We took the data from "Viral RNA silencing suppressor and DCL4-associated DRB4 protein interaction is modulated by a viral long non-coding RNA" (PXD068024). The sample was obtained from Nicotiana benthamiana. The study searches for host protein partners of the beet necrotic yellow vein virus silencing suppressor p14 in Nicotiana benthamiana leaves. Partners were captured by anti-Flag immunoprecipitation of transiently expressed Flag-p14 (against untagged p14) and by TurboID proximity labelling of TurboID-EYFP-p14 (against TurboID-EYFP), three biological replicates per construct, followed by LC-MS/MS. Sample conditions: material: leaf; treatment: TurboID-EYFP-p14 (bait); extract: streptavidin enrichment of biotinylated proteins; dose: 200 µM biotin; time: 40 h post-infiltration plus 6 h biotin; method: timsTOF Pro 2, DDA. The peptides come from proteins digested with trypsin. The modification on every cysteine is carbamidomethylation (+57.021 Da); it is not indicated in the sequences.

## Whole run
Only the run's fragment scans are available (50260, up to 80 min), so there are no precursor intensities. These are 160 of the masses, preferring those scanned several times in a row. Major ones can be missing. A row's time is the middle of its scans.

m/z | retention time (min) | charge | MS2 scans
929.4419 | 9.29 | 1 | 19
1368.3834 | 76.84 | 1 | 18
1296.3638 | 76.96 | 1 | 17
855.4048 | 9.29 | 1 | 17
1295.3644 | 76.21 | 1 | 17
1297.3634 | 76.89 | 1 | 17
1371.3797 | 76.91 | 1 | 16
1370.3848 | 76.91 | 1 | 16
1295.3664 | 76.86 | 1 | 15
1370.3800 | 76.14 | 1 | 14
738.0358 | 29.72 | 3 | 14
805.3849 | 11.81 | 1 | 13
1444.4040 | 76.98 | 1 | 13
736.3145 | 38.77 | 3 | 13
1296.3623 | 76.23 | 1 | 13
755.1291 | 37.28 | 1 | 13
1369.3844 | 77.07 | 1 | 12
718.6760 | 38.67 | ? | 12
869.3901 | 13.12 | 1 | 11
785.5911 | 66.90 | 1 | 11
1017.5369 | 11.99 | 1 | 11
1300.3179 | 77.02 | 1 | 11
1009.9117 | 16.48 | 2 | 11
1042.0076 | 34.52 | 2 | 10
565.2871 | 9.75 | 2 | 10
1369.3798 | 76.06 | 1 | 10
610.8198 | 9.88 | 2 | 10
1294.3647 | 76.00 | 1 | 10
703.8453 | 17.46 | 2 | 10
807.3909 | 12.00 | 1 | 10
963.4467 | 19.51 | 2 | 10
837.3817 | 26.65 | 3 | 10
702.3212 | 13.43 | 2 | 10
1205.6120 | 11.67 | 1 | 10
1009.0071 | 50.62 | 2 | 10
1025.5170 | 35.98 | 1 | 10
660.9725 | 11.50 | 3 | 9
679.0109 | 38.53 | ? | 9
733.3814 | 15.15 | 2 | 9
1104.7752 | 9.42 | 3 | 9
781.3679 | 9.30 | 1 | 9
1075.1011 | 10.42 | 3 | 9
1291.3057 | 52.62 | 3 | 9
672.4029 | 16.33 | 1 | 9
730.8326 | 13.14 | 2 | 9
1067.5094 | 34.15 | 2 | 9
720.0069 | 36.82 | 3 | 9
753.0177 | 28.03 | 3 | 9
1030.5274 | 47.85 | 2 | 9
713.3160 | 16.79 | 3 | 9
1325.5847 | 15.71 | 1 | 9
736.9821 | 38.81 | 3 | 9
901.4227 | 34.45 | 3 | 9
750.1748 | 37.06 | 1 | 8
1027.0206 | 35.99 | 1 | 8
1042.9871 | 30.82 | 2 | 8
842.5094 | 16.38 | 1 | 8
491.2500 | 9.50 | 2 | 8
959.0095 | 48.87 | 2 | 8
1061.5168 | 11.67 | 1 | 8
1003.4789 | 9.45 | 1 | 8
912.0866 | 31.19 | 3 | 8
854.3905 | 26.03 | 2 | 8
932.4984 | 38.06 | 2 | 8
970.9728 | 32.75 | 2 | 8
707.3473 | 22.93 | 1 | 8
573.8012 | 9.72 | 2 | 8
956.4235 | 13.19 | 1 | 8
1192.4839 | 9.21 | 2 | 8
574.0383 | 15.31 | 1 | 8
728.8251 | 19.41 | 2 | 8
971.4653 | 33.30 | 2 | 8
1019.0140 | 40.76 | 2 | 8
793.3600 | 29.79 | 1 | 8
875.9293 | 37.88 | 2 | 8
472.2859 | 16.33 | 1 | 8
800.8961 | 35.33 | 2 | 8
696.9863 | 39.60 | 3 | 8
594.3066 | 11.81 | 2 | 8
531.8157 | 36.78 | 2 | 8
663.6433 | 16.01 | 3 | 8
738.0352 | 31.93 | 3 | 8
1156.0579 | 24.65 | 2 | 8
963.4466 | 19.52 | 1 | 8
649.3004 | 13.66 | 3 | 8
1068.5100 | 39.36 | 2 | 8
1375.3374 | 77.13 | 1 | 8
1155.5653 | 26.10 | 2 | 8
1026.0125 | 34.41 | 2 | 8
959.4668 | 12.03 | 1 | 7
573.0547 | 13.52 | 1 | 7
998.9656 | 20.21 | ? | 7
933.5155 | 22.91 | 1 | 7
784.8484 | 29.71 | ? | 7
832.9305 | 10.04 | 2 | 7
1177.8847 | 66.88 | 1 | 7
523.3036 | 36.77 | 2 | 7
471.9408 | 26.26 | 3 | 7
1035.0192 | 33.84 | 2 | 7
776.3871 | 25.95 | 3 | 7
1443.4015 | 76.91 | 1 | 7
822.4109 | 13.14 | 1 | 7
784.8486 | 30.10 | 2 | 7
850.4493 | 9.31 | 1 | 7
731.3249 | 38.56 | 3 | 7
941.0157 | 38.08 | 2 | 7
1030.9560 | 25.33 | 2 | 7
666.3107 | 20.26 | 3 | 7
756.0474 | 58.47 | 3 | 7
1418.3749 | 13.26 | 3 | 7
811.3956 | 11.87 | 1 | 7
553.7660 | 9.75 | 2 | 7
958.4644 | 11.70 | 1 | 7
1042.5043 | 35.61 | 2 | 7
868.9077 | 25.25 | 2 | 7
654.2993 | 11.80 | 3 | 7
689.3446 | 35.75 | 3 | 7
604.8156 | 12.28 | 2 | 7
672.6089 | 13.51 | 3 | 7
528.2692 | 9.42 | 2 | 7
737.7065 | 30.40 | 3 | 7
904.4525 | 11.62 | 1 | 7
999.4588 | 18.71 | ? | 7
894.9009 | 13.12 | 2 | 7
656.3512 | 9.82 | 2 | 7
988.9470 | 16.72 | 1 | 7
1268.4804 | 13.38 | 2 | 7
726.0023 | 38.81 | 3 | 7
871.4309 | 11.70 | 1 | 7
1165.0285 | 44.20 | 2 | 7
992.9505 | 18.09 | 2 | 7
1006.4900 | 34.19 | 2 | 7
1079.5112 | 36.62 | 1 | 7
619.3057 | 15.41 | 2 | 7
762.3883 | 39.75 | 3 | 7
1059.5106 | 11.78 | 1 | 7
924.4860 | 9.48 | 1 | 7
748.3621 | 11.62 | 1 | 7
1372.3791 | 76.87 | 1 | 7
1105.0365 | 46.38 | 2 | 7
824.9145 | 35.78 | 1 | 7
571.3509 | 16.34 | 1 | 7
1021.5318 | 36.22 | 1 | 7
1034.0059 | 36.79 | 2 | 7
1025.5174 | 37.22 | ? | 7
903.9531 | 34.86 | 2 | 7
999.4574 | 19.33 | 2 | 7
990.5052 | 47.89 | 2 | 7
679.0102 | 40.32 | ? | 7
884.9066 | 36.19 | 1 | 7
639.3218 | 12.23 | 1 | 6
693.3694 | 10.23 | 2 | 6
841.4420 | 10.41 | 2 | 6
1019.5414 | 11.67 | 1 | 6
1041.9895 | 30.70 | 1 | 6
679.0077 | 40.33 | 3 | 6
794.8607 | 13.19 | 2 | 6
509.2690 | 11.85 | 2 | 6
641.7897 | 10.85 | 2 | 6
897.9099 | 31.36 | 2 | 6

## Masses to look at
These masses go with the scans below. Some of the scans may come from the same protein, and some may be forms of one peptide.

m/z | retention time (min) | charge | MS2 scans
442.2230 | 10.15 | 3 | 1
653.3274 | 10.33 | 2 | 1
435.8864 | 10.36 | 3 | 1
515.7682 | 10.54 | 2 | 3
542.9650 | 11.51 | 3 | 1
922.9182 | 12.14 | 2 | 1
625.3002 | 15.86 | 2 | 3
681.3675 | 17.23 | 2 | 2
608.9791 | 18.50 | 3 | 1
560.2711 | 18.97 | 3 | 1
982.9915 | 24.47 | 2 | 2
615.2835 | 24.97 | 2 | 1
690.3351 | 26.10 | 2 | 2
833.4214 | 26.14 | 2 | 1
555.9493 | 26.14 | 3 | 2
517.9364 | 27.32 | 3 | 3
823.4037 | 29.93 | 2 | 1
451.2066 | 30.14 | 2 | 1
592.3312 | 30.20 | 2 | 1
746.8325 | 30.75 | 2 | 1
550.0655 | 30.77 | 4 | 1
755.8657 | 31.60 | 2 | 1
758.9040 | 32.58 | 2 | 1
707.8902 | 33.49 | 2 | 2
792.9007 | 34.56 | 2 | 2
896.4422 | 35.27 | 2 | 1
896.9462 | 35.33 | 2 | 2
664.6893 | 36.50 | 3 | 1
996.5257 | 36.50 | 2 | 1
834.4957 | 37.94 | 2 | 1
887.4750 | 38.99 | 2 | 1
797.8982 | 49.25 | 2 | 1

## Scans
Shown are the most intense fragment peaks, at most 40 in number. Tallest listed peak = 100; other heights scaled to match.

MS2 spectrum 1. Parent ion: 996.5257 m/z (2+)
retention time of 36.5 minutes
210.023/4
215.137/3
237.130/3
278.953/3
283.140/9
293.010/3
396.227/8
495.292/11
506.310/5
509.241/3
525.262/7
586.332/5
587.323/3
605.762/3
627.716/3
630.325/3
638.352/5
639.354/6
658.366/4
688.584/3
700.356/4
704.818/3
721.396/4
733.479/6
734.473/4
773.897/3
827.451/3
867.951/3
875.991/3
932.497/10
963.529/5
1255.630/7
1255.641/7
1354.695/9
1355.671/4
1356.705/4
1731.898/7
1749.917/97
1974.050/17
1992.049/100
Possible peptides:
1) EIPANIVYEDDKVLAFR (prob. 90%)
Fragment assignments: a2 215.137, PAN internal 283.140, IPAN internal 396.227, PANIV internal 495.292, y4 506.310, b5 525.262, b6 638.352, y6 733.479, y8 963.529, y10 1255.630, y11 1354.695, y15-H2O 1731.898, y15 1749.917, prec 1992.049

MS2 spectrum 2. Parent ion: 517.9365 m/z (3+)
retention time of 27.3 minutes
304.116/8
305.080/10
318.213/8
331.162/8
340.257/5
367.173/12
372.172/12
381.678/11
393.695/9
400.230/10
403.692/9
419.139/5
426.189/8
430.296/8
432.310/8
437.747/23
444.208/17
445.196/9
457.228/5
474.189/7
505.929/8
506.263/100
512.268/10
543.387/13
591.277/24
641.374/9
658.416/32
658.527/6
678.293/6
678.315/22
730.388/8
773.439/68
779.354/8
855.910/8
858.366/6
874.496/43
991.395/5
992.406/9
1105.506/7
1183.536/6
Possible peptides:
1) KEADFSTDDLILGK (prob. 99%)
Fragment assignments: STD internal 304.116, LIL internal 340.257, STDD internal 419.139, y4 430.296, y8++ 437.747, b4 444.208, TDDL internal 445.196, DDLI internal 457.228, y5 543.387, b5 591.277, y6 658.416, b6 678.315, y7 773.439, b7 779.354, y8 874.496, b9-H2O 991.395

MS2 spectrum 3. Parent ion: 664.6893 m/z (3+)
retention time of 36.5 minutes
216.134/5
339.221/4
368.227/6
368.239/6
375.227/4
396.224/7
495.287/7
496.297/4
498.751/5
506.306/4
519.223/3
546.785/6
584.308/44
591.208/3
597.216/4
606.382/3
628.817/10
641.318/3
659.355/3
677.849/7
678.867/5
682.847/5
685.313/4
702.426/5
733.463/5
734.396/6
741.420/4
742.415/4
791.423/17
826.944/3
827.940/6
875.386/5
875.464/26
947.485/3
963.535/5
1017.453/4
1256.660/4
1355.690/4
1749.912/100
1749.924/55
Same neutral mass as scan 1, in a different charge state and at about the same time. Shared peaks include that scan's y4, y6, y8 and y15.
Possible peptides:
1) EIPANIVYEDDKVLAFR (prob. 99%)
Fragment assignments: IPAN internal 396.224, y4 506.306, y9++ 546.785, y11++ 677.849, y6 733.463, y12++ 734.396, y13++ 791.423, y14++ 826.944, y15++ 875.464, y8 963.535, y15 1749.912

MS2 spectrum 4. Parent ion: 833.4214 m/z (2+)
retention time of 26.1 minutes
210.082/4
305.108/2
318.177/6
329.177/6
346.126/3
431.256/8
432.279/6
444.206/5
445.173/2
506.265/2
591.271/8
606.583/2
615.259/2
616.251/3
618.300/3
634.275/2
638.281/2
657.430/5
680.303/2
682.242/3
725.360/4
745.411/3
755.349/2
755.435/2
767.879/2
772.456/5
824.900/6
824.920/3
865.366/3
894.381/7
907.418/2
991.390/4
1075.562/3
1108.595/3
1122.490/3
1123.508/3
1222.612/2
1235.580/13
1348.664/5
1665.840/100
Relative to scan 2, this peptide measures about 114.04 Da heavier. The peaks in common include scan 2's b4 and b5. Shifted by that mass: scan 2's y5 to 657.430 (y6 here), y6 to 772.456 (y7 here).
Possible peptides:
1) KEADFSTDDLILGKN (prob. 99%)
Fragment assignments: y3 318.177, b3 329.177, y4 431.256, b4 444.206, b5 591.271, b11++ 618.300, y6 657.430, y7-NH3 755.435, y7 772.456, prec-NH3++ 824.900, b8 894.381, b9-H2O 991.390, y10 1075.562, b10 1122.490, y11 1222.612, b11 1235.580, b12 1348.664, prec 1665.840

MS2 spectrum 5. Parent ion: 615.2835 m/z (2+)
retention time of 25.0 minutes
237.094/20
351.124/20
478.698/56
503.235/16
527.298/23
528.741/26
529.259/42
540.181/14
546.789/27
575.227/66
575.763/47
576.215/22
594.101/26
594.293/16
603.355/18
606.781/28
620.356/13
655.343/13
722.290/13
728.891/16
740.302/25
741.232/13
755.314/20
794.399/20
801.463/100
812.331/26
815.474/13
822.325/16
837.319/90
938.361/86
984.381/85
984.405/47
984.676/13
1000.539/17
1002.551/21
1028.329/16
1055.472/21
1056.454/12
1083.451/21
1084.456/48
Possible peptides:
1) GDRMDFDFVK (prob. 99%)
Fragment assignments: y8++ 529.259, b5 575.227, y5 655.343, b6 722.290, b7 837.319, b8 984.381, b9 1083.451

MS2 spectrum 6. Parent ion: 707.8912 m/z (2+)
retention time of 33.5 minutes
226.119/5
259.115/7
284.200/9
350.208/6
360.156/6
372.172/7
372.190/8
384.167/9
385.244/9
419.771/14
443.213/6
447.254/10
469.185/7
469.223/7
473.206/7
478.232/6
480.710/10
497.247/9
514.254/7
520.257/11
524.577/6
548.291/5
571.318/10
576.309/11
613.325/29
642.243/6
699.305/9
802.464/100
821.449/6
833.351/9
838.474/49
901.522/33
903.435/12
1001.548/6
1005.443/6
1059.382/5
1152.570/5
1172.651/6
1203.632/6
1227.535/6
Possible peptides:
1) IEEAAVPLGFNVR (prob. 90%)
Fragment assignments: b3 372.172, b4 443.213, b5 514.254, b6 613.325, y7 802.464, y8 901.522, y11 1172.651

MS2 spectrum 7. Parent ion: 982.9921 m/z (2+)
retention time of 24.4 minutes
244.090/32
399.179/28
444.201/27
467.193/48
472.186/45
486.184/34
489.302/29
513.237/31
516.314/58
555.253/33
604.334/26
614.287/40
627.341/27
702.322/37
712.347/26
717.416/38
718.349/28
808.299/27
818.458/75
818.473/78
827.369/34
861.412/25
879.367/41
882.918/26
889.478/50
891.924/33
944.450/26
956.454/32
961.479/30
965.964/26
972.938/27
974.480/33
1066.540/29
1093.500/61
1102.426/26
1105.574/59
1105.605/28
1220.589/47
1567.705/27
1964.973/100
Possible peptides:
1) TVESLNTDESATLDLTQK (prob. 90%)
Fragment assignments: y4 489.302, y5 604.334, y6 717.416, y13++ 718.349, y7 818.458, y16++ 882.918, prec-NH3++ 974.480, y10 1105.574, y11 1220.589, prec 1964.973

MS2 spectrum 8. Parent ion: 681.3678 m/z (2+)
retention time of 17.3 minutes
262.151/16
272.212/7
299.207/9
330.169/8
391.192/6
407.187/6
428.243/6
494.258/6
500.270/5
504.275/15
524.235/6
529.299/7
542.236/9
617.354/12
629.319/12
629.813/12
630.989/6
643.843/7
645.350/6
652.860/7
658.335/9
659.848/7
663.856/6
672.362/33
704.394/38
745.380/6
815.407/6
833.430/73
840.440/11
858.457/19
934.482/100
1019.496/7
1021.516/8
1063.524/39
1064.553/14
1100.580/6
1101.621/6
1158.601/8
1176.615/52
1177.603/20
Possible peptides:
1) GKLETESLLESR (prob. 99%)
Fragment assignments: y2 262.151, b3 299.207, y3 391.192, b4 428.243, y4 504.275, b5 529.299, y5 617.354, y11-H2O++ 643.843, y11++ 652.860, b6 658.335, prec-H2O++ 672.362, y6 704.394, b7 745.380, y7 833.430, b8-H2O 840.440, b8 858.457, y8 934.482, y9 1063.524, b10 1100.580, y10-H2O 1158.601, y10 1176.615

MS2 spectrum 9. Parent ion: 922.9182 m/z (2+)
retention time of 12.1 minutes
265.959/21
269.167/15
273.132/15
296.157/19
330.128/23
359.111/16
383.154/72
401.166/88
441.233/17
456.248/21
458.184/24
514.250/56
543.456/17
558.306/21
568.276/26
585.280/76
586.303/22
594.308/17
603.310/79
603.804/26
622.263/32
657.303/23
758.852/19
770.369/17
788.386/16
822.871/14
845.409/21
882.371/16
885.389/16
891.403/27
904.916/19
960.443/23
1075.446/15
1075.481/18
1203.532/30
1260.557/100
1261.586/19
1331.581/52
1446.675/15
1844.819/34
Possible peptides:
1) EAEALAGQDDGGGEQLER (prob. 99%)
Fragment assignments: b3 330.128, b4-H2O 383.154, b4 401.166, b5 514.250, b6 585.280, y12-NH3++ 622.263, b8 770.369, y7 788.386, y16++ 822.871, y8 845.409, b9 885.389, y9 960.443, y10 1075.481, y11 1203.532, y12 1260.557, y13 1331.581, prec 1844.819

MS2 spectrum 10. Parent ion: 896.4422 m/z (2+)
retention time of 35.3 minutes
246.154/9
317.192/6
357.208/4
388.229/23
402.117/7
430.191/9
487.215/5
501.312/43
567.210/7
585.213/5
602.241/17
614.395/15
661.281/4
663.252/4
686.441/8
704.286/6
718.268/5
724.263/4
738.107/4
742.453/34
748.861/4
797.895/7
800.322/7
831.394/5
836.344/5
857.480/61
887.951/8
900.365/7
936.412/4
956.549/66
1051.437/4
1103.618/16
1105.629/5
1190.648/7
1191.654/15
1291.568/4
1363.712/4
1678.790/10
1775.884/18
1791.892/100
Possible peptides:
1) LSNDGDSFVDGAIIAAAR (prob. 99%)
Fragment assignments: y2 246.154, y3 317.192, y4 388.229, b4 430.191, b5 487.215, y5 501.312, b6-NH3 585.213, b6 602.241, y6 614.395, y8 742.453, y17-NH3++ 831.394, b8 836.344, y9 857.480, y10 956.549, y11 1103.618, y12 1190.648, b13 1291.568, y17 1678.790

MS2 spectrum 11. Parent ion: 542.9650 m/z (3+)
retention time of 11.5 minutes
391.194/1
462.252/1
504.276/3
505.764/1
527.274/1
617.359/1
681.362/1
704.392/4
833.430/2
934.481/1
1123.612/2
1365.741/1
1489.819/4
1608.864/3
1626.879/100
Against scan 8, this peptide measures about 265.15 Da heavier. Shared peaks include that scan's y3, y4, y5, y6, y7 and y8. Moved by the same mass: that scan's b8 to 1123.612 (b10 here), b10 to 1365.741 (b12 here).
Possible peptides:
1) HKGKLETESLLESR (prob. 99%)
Fragment assignments: y3 391.194, b8++ 462.252, y4 504.276, b9++ 505.764, y5 617.359, y12++ 681.362, y6 704.392, y7 833.430, y8 934.481, b10 1123.612, b12 1365.741, y13 1489.819, prec 1626.879

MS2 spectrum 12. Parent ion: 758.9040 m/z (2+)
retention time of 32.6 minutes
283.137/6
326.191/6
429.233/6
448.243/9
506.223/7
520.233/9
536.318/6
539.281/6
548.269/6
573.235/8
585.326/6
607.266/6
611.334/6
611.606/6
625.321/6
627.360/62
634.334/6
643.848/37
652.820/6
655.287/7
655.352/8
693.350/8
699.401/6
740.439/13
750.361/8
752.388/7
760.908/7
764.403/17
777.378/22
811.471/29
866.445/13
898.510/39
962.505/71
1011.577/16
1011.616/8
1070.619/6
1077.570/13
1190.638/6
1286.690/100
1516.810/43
Possible peptides:
1) VSDFGLSALPQQVR (prob. 90%)
Fragment assignments: b5 506.223, y5 627.360, y6 740.439, b8 777.378, y7 811.471, y8 898.510, y9 1011.577, prec 1516.810

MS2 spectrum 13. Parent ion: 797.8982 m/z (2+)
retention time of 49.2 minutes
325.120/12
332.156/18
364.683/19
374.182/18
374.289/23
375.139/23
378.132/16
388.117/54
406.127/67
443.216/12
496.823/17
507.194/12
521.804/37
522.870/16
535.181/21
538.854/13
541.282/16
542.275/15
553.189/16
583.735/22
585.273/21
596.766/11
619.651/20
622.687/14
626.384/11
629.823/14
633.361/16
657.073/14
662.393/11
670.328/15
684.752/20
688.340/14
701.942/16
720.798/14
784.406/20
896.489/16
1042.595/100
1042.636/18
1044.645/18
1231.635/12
Possible peptides:
1) (+42.01)-M(+15.99)ESFPVVNMELLK (prob. 90%)
Fragment assignments: a3 378.132, b3-H2O 388.117, b3 406.127, y9++ 521.804, b4-H2O 535.181, PVVNM internal 541.282, b4 553.189, y5 633.361, y9 1042.595

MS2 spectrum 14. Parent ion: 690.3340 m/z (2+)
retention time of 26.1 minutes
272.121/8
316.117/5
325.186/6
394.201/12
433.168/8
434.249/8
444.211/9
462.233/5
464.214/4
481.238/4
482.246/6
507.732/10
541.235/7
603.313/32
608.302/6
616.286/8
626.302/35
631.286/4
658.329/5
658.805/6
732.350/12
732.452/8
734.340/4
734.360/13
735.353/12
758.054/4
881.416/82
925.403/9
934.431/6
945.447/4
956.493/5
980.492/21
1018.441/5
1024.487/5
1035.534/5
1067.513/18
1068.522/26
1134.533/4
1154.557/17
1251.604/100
Possible peptides:
1) GAPSSVFMEEAVR (prob. 99%)
Fragment assignments: b6-H2O 481.238, y5 603.313, y11++ 626.302, y6 734.360, y7 881.416, y8 980.492, y9 1067.513, y10 1154.557, y11 1251.604

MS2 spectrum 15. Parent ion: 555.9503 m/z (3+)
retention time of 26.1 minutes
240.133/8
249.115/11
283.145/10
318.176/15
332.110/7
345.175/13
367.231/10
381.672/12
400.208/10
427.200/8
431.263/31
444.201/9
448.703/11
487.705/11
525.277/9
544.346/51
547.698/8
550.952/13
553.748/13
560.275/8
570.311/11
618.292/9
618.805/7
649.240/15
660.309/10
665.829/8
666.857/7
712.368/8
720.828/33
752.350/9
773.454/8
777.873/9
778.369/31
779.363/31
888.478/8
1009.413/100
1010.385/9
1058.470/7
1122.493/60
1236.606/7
The same neutral mass as scan 4, in a different charge state and at about the same time. Shared peaks include scan 4's b4, b10, b11++, y3 and y4.
Possible peptides:
1) KEADFSTDDLILGKN (prob. 90%)
Fragment assignments: b2-H2O 240.133, y3 318.176, TDD internal 332.110, b7-NH3++ 381.672, y4 431.263, b4 444.201, y5 544.346, b11++ 618.292, b6-H2O 660.309, b12-H2O++ 665.829, b7 779.363, b9 1009.413, b10 1122.493

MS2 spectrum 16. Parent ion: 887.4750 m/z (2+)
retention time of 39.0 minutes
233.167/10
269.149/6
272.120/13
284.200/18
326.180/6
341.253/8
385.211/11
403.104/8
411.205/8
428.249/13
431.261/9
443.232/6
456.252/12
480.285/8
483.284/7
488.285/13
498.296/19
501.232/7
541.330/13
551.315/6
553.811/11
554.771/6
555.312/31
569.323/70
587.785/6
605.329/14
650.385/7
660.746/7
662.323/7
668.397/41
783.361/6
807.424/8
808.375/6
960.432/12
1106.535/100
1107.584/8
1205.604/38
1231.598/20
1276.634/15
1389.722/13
Possible peptides:
1) EAALLAVPSDSPTIFDK (prob. 90%)
Fragment assignments: b3 272.120, b4 385.211, b5-H2O 480.285, b5 498.296, a6 541.330, b6-H2O 551.315, b6 569.323, y5-H2O 605.329, b7-H2O 650.385, b7 668.397, y7 807.424, y10 1106.535, y11 1205.604, y12 1276.634, y13 1389.722

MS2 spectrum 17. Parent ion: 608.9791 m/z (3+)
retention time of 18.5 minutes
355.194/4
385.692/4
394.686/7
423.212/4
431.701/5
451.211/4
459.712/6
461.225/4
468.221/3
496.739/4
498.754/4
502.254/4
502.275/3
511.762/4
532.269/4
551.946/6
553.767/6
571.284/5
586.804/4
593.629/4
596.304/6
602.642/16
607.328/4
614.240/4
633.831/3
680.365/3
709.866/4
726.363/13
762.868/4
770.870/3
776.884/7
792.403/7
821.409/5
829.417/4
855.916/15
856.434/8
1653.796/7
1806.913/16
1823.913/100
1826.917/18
Possible peptides:
1) LGTTQGHHSLWFSQPK at M+1 (prob. 90%)
Fragment assignments: b4-H2O 355.194, b9-H2O++ 451.211, prec-H2O+++ 602.642, y10++ 633.831, y12++ 726.363, y13++ 776.884, y6 792.403, y15++ 855.916, y14 1653.796, prec 1823.913

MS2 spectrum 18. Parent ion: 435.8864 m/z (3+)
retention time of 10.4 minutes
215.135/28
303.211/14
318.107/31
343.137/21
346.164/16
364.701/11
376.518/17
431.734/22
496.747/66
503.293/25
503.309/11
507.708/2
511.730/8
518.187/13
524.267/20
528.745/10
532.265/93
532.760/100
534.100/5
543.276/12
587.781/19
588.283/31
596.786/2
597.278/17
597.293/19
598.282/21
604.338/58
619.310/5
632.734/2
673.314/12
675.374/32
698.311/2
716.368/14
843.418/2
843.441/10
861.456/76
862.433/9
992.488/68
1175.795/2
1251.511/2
Possible peptides:
1) LEAMDAATAEKR (prob. 99%)
Fragment assignments: a2 215.135, y2 303.211, y7-H2O++ 364.701, y9++ 496.747, y4 503.293, y10++ 532.265, y11-H2O++ 587.781, y11-NH3++ 588.283, y11++ 596.786, y5 604.338, y6 675.374, y8-H2O 843.441, y8 861.456, y9 992.488

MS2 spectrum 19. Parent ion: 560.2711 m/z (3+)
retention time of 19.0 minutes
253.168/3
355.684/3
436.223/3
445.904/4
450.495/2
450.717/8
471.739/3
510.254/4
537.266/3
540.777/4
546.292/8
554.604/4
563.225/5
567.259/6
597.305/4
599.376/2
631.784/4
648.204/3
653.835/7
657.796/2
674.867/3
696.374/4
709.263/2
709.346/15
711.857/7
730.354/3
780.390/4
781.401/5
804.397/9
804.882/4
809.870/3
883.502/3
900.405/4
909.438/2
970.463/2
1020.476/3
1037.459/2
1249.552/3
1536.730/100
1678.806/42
Possible peptides:
1) AADDIRQEAYEELR (prob. 99%)
Fragment assignments: y4 546.292, prec-NH3+++ 554.604, b10++ 567.259, y9++ 597.305, b11++ 631.784, y10++ 653.835, y5 709.346, y6 780.390, y13++ 804.397, y7 909.438, b9 970.463, y8-NH3 1020.476, y12 1536.730, prec 1678.806

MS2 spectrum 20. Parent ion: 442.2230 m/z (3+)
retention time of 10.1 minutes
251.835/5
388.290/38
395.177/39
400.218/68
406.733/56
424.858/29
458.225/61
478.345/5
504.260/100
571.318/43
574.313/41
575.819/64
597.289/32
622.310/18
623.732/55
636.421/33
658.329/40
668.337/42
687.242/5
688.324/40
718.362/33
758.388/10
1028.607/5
Possible peptides: unassigned

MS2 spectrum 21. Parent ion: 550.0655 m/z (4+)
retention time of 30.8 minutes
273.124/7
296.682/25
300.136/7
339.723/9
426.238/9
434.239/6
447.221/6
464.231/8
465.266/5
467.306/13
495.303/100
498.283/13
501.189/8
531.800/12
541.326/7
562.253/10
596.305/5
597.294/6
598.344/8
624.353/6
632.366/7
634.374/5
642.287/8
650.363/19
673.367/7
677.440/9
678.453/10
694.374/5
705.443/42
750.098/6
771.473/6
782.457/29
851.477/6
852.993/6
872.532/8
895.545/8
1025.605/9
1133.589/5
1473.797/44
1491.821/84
Possible peptides:
1) AGRPIPIPN(+0.98)SGLQITQLGHVK (prob. 60%)
2) AGRPIPIPNSGLQITQLGHVK at M+1 (prob. 15%)
3) AGRPIPIPNSGLQ(+0.98)ITQLGHVK (prob. 10%)
Fragment assignments (best match): b6++ 296.682, b5 495.303, y14+++ 498.283, y12-NH3++ 632.366, b7 705.443, y7 782.457, y8 895.545

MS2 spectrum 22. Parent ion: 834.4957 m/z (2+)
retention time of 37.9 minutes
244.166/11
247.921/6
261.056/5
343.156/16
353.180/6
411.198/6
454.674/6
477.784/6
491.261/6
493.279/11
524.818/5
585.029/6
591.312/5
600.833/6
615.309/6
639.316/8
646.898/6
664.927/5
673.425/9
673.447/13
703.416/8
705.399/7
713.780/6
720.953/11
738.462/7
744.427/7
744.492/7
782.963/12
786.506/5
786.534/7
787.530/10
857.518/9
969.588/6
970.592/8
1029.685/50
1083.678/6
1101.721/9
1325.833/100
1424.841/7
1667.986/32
Possible peptides:
1) DINPQAPVHILLIPK (prob. 60%)
Fragment assignments: y2 244.166, b3 343.156, NPQA internal 411.198, PQAPV internal 493.279, b11-NH3++ 591.312, b6 639.316, y9 1029.685, y10-NH3 1083.678, y12 1325.833, b13 1424.841, prec 1667.986

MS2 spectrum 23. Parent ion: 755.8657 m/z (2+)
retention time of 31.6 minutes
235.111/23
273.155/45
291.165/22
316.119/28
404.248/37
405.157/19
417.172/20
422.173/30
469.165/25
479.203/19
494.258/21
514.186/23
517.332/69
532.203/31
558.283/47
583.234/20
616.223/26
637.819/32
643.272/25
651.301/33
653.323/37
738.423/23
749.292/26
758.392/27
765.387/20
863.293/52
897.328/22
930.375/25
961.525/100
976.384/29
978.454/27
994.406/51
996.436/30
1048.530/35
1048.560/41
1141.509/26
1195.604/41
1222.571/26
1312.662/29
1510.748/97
Possible peptides:
1) EADFSTDDLILGKS (prob. 90%)
Fragment assignments: y3-H2O 273.155, y3 291.165, b3 316.119, y4 404.248, y5 517.332, b5-H2O 532.203, b8-H2O 863.293, y9 961.525, b9-H2O 976.384, b9 994.406, y10 1048.560, y11 1195.604

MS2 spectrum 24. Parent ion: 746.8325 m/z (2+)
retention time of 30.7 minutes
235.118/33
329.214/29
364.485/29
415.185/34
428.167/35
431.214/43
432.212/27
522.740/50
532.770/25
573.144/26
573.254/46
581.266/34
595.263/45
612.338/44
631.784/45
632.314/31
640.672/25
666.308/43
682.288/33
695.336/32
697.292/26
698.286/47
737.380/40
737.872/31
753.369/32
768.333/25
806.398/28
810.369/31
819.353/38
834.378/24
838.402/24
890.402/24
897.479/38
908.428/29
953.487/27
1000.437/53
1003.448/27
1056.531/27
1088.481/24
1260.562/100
Possible peptides:
1) TDYLPHFEADAVD (prob. 75%)
Fragment assignments: b10++ 595.263, y9 1000.437, b8 1003.448, b11 1260.562

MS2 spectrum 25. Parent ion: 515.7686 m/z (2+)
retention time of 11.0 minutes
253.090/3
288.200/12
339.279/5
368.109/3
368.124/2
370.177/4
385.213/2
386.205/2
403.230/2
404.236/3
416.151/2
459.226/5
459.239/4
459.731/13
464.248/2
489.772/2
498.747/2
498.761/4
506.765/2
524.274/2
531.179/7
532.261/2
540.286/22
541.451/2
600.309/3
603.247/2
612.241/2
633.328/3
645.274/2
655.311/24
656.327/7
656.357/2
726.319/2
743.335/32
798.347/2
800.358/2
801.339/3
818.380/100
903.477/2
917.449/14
Possible peptides:
1) LVYDHDIR (prob. 99%)
Fragment assignments: y2 288.200, y3-H2O 385.213, y3-NH3 386.205, y3 403.230, y7++ 459.226, prec-H2O++ 506.765, YDHD internal 531.179, y4 540.286, y5 655.311, b6 743.335, y6-H2O 800.358, y6-NH3 801.339, y6 818.380, y7 917.449

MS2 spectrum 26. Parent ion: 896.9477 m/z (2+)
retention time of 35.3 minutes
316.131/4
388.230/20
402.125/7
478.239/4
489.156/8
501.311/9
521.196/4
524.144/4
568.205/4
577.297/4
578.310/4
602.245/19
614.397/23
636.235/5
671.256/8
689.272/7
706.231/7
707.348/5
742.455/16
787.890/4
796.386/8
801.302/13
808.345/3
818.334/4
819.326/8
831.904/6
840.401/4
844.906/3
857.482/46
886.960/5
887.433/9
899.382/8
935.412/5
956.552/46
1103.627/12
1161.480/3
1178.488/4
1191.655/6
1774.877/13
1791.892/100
Possible peptides:
1) LSNDGDSFVDGAIIAAAR at M+1 (prob. 99%)
Fragment assignments: y4 388.230, NDGD internal 402.125, y5 501.311, b6 602.245, y6 614.397, b7-H2O 671.256, b7 689.272, y8 742.455, y16++ 796.386, b8-H2O 818.334, y9 857.482, prec-H2O++ 887.433, b9 935.412, y10 956.552, y11 1103.627, b12-NH3 1161.480, b12 1178.488, prec 1791.892

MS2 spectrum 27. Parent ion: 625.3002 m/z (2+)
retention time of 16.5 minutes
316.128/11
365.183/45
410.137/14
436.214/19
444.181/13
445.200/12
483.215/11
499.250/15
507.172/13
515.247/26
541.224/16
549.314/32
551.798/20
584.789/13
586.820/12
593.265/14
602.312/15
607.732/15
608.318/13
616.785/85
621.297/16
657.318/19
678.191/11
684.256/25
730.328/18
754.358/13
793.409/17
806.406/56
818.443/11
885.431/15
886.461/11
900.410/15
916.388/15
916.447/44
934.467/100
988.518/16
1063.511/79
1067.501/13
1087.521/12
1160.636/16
Possible peptides:
1) WEQEQIASMK (prob. 99%)
Fragment assignments: b2 316.128, y3 365.183, y4 436.214, b3 444.181, QEQI internal 499.250, y5 549.314, prec-NH3++ 616.785, b5-NH3 684.256, y7 806.406, y8-H2O 916.447, y8 934.467, y9 1063.511

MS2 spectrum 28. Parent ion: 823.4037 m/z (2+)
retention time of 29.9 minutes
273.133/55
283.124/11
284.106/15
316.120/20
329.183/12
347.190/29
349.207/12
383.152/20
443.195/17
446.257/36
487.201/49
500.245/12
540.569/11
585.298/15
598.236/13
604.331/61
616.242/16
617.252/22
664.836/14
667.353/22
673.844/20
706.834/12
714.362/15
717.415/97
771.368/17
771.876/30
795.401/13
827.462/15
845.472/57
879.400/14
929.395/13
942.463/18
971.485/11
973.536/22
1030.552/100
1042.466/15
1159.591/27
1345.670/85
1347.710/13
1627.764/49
Possible peptides: no reliable match

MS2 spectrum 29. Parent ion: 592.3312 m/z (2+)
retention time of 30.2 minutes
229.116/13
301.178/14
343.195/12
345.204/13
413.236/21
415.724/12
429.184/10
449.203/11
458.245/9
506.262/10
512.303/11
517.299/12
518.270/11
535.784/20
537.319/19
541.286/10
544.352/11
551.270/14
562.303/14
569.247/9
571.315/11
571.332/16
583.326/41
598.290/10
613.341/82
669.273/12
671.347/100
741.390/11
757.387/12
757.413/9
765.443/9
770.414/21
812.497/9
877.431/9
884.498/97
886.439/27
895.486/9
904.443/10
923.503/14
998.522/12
Possible peptides:
1) LWTGLGPNIGR (prob. 85%)
2) ALLDVPDNLGR at M+1 (prob. 5%)
More than one peptide fits the precursor and some of the fragments.
Fragment assignments (best match): b4 458.245, y10++ 535.784, b5 571.332, prec-H2O++ 583.326, y6 613.341, y9 884.498

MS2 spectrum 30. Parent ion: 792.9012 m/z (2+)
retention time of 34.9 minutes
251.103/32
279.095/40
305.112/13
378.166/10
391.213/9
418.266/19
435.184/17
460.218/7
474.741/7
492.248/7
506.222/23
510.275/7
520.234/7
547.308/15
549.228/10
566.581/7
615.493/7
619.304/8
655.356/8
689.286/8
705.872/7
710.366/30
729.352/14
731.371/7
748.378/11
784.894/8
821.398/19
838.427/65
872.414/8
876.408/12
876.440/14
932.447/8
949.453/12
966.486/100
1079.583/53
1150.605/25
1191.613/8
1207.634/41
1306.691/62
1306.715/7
Possible peptides:
1) DYVGALQQYESALK (prob. 99%)
Fragment assignments: a2 251.103, b2 279.095, b3 378.166, y4 418.266, b4 435.184, y8-H2O++ 474.741, b5 506.222, y5 547.308, QQYE internal 549.228, b6 619.304, y6 710.366, b7-H2O 729.352, y7-NH3 821.398, y7 838.427, y8-NH3 949.453, y8 966.486, y9 1079.583, y10 1150.605, y11 1207.634, y12 1306.691

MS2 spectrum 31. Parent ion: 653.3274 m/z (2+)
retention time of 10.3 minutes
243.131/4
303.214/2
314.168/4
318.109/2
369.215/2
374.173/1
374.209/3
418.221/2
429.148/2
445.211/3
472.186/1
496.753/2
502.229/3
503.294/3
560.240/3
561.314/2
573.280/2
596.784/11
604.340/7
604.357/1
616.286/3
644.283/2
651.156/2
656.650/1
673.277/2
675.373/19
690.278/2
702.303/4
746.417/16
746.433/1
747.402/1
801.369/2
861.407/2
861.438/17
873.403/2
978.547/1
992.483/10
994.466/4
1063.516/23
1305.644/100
The same neutral mass as scan 18, in a different charge state and at about the same time. The peaks in common include that scan's y2, y4, y5, y6, y8, y9, y9++ and y11++.
Possible peptides:
1) LEAMDAATAEKR (prob. 99%)
Fragment assignments: b2 243.131, y2 303.214, b3 314.168, AMD internal 318.109, b4 445.211, y9++ 496.753, y4 503.294, b5 560.240, y11++ 596.784, y5 604.340, y6 675.373, b7 702.303, y7 746.417, y8 861.438, y9 992.483, y10 1063.516, prec 1305.644

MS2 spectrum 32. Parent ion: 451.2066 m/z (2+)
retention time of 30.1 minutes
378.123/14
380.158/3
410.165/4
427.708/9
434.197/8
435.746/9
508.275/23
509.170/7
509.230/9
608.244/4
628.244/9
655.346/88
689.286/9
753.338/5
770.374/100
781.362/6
Possible peptides:
1) MDFDFVK (prob. 99%)
Fragment assignments: y4 508.275, b4 509.170, y5 655.346, y6-NH3 753.338, y6 770.374

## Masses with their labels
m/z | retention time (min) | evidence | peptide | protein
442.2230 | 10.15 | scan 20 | unlabelled | -
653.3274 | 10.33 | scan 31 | LEAMDAATAEKR | ABC transporter F family member 1 (A0A1U7XA78)
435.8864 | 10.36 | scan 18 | LEAMDAATAEKR | ABC transporter F family member 1 (A0A1U7XA78)
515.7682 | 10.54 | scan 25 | LVYDHDIR | Uncharacterized protein LOC104238281 (A0A1U7XMR6)
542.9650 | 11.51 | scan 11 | HKGKLETESLLESR | Chloroplast stem-loop binding protein of 41 kDa b, chloroplastic (A0A1S3Z334)
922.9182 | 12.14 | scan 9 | EAEALAGQDDGGGEQLER | ABC transporter F family member 1 (A0A1U7XA78)
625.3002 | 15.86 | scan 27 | WEQEQIASMK | ABC transporter F family member 1 (A0A1U7XA78)
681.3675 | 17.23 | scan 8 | GKLETESLLESR | Chloroplast stem-loop binding protein of 41 kDa b, chloroplastic (A0A1S3Z334)
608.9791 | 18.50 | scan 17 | LGTTQGHHSLWFSQPK at M+1 | rps3
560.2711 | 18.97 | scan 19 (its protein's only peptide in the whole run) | AADDIRQEAYEELR | Uncharacterized protein LOC104234829 isoform X1 (A0A1U7XAS8) (rests on one peptide)
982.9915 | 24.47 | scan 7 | TVESLNTDESATLDLTQK | Uncharacterized protein LOC104238281 (A0A1U7XMR6)
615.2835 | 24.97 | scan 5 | GDRMDFDFVK | Chloroplast stem-loop binding protein of 41 kDa b, chloroplastic (A0A1S3Z334)
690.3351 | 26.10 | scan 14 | GAPSSVFMEEAVR | 2-C-methyl-D-erythritol 2,4-cyclodiphosphate synthase (W8SGD9)
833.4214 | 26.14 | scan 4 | KEADFSTDDLILGKN | Chloroplast stem-loop binding protein of 41 kDa b, chloroplastic (A0A1S3Z334)
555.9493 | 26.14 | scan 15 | KEADFSTDDLILGKN | Chloroplast stem-loop binding protein of 41 kDa b, chloroplastic (A0A1S3Z334)
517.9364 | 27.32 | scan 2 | KEADFSTDDLILGK | Chloroplast stem-loop binding protein of 41 kDa b, chloroplastic (A0A1S3Z334)
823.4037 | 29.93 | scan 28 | unlabelled | -
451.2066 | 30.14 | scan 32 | MDFDFVK | Chloroplast stem-loop binding protein of 41 kDa b, chloroplastic (A0A1S3Z334)
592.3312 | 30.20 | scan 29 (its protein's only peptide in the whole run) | LWTGLGPNIGR | Mitochondrial uncoupling protein 1 (A0A1U7YNG3) (rests on one peptide)
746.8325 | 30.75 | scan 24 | TDYLPHFEADAVD (uncertain) | Chloroplast stem-loop binding protein of 41 kDa b, chloroplastic (A0A1S3Z334), if the peptide is right
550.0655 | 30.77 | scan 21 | AGRPIPIPN(+0.98)SGLQITQLGHVK (modification uncertain) | Chloroplast stem-loop binding protein of 41 kDa b, chloroplastic (A0A1S3Z334)
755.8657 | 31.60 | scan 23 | EADFSTDDLILGKS | a variant or close relative of Chloroplast stem-loop binding protein of 41 kDa b, chloroplastic (A0A1S3Z334)
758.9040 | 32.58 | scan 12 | VSDFGLSALPQQVR | non-specific serine/threonine protein kinase (A0A1U7XA51)
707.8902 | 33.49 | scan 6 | IEEAAVPLGFNVR | non-specific serine/threonine protein kinase (A0A1U7XA51)
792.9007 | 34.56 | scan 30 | DYVGALQQYESALK | Uncharacterized protein LOC104238281 (A0A1U7XMR6)
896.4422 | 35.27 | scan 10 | LSNDGDSFVDGAIIAAAR | Ribulose-1,5 bisphosphate carboxylase/oxygenase large subunit N-methyltransferase, chloroplastic isoform X1 (A0A1U7WEF1)
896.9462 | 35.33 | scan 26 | LSNDGDSFVDGAIIAAAR at M+1 | Ribulose-1,5 bisphosphate carboxylase/oxygenase large subunit N-methyltransferase, chloroplastic isoform X1 (A0A1U7WEF1)
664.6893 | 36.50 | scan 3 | EIPANIVYEDDKVLAFR | 14 kDa zinc-binding protein (A0A1U7WSS3)
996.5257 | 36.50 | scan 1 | EIPANIVYEDDKVLAFR | 14 kDa zinc-binding protein (A0A1U7WSS3)
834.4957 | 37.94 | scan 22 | DINPQAPVHILLIPK (uncertain) | a variant or close relative of 14 kDa zinc-binding protein (A0A1U7WSS3), if the peptide is right
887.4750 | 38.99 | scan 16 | EAALLAVPSDSPTIFDK | 14 kDa zinc-binding protein (A0A1U7WSS3)
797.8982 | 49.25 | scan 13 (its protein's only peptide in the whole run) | (+42.01)-M(+15.99)ESFPVVNMELLK | NbACO2b (rests on one peptide)

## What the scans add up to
- Scans 1, 3 and 16: 2 peptides of 14 kDa zinc-binding protein (LOC104227225, A0A1U7WSS3, Nicotiana sylvestris). These scans cover residues 34-50 and 55-71 of its 158 residues. Scan 22 may belong here too.
- Scans 2, 4, 5, 8, 11, 15, 21, 23 and 32: 8 peptides of Chloroplast stem-loop binding protein of 41 kDa b, chloroplastic (LOC107782473, A0A1S3Z334, Nicotiana tabacum) or of its close relatives. Scan 24 may belong here too.
- Scans 6 and 12: 2 peptides of non-specific serine/threonine protein kinase (LOC104235630, A0A1U7XA51, Nicotiana sylvestris). These scans cover residues 156-169 and 363-375 of its 454 residues.
- Scans 7, 25 and 30: 3 peptides of Uncharacterized protein LOC104238281 (LOC104238281, A0A1U7XMR6, Nicotiana sylvestris). These scans cover residues 65-78, 301-308 and 762-779 of its 795 residues.
- Scans 9, 18, 27 and 31: 3 peptides of ABC transporter F family member 1 (LOC104236710, A0A1U7XA78, Nicotiana sylvestris). These scans cover residues 165-182, 187-198 and 321-330 of its 602 residues.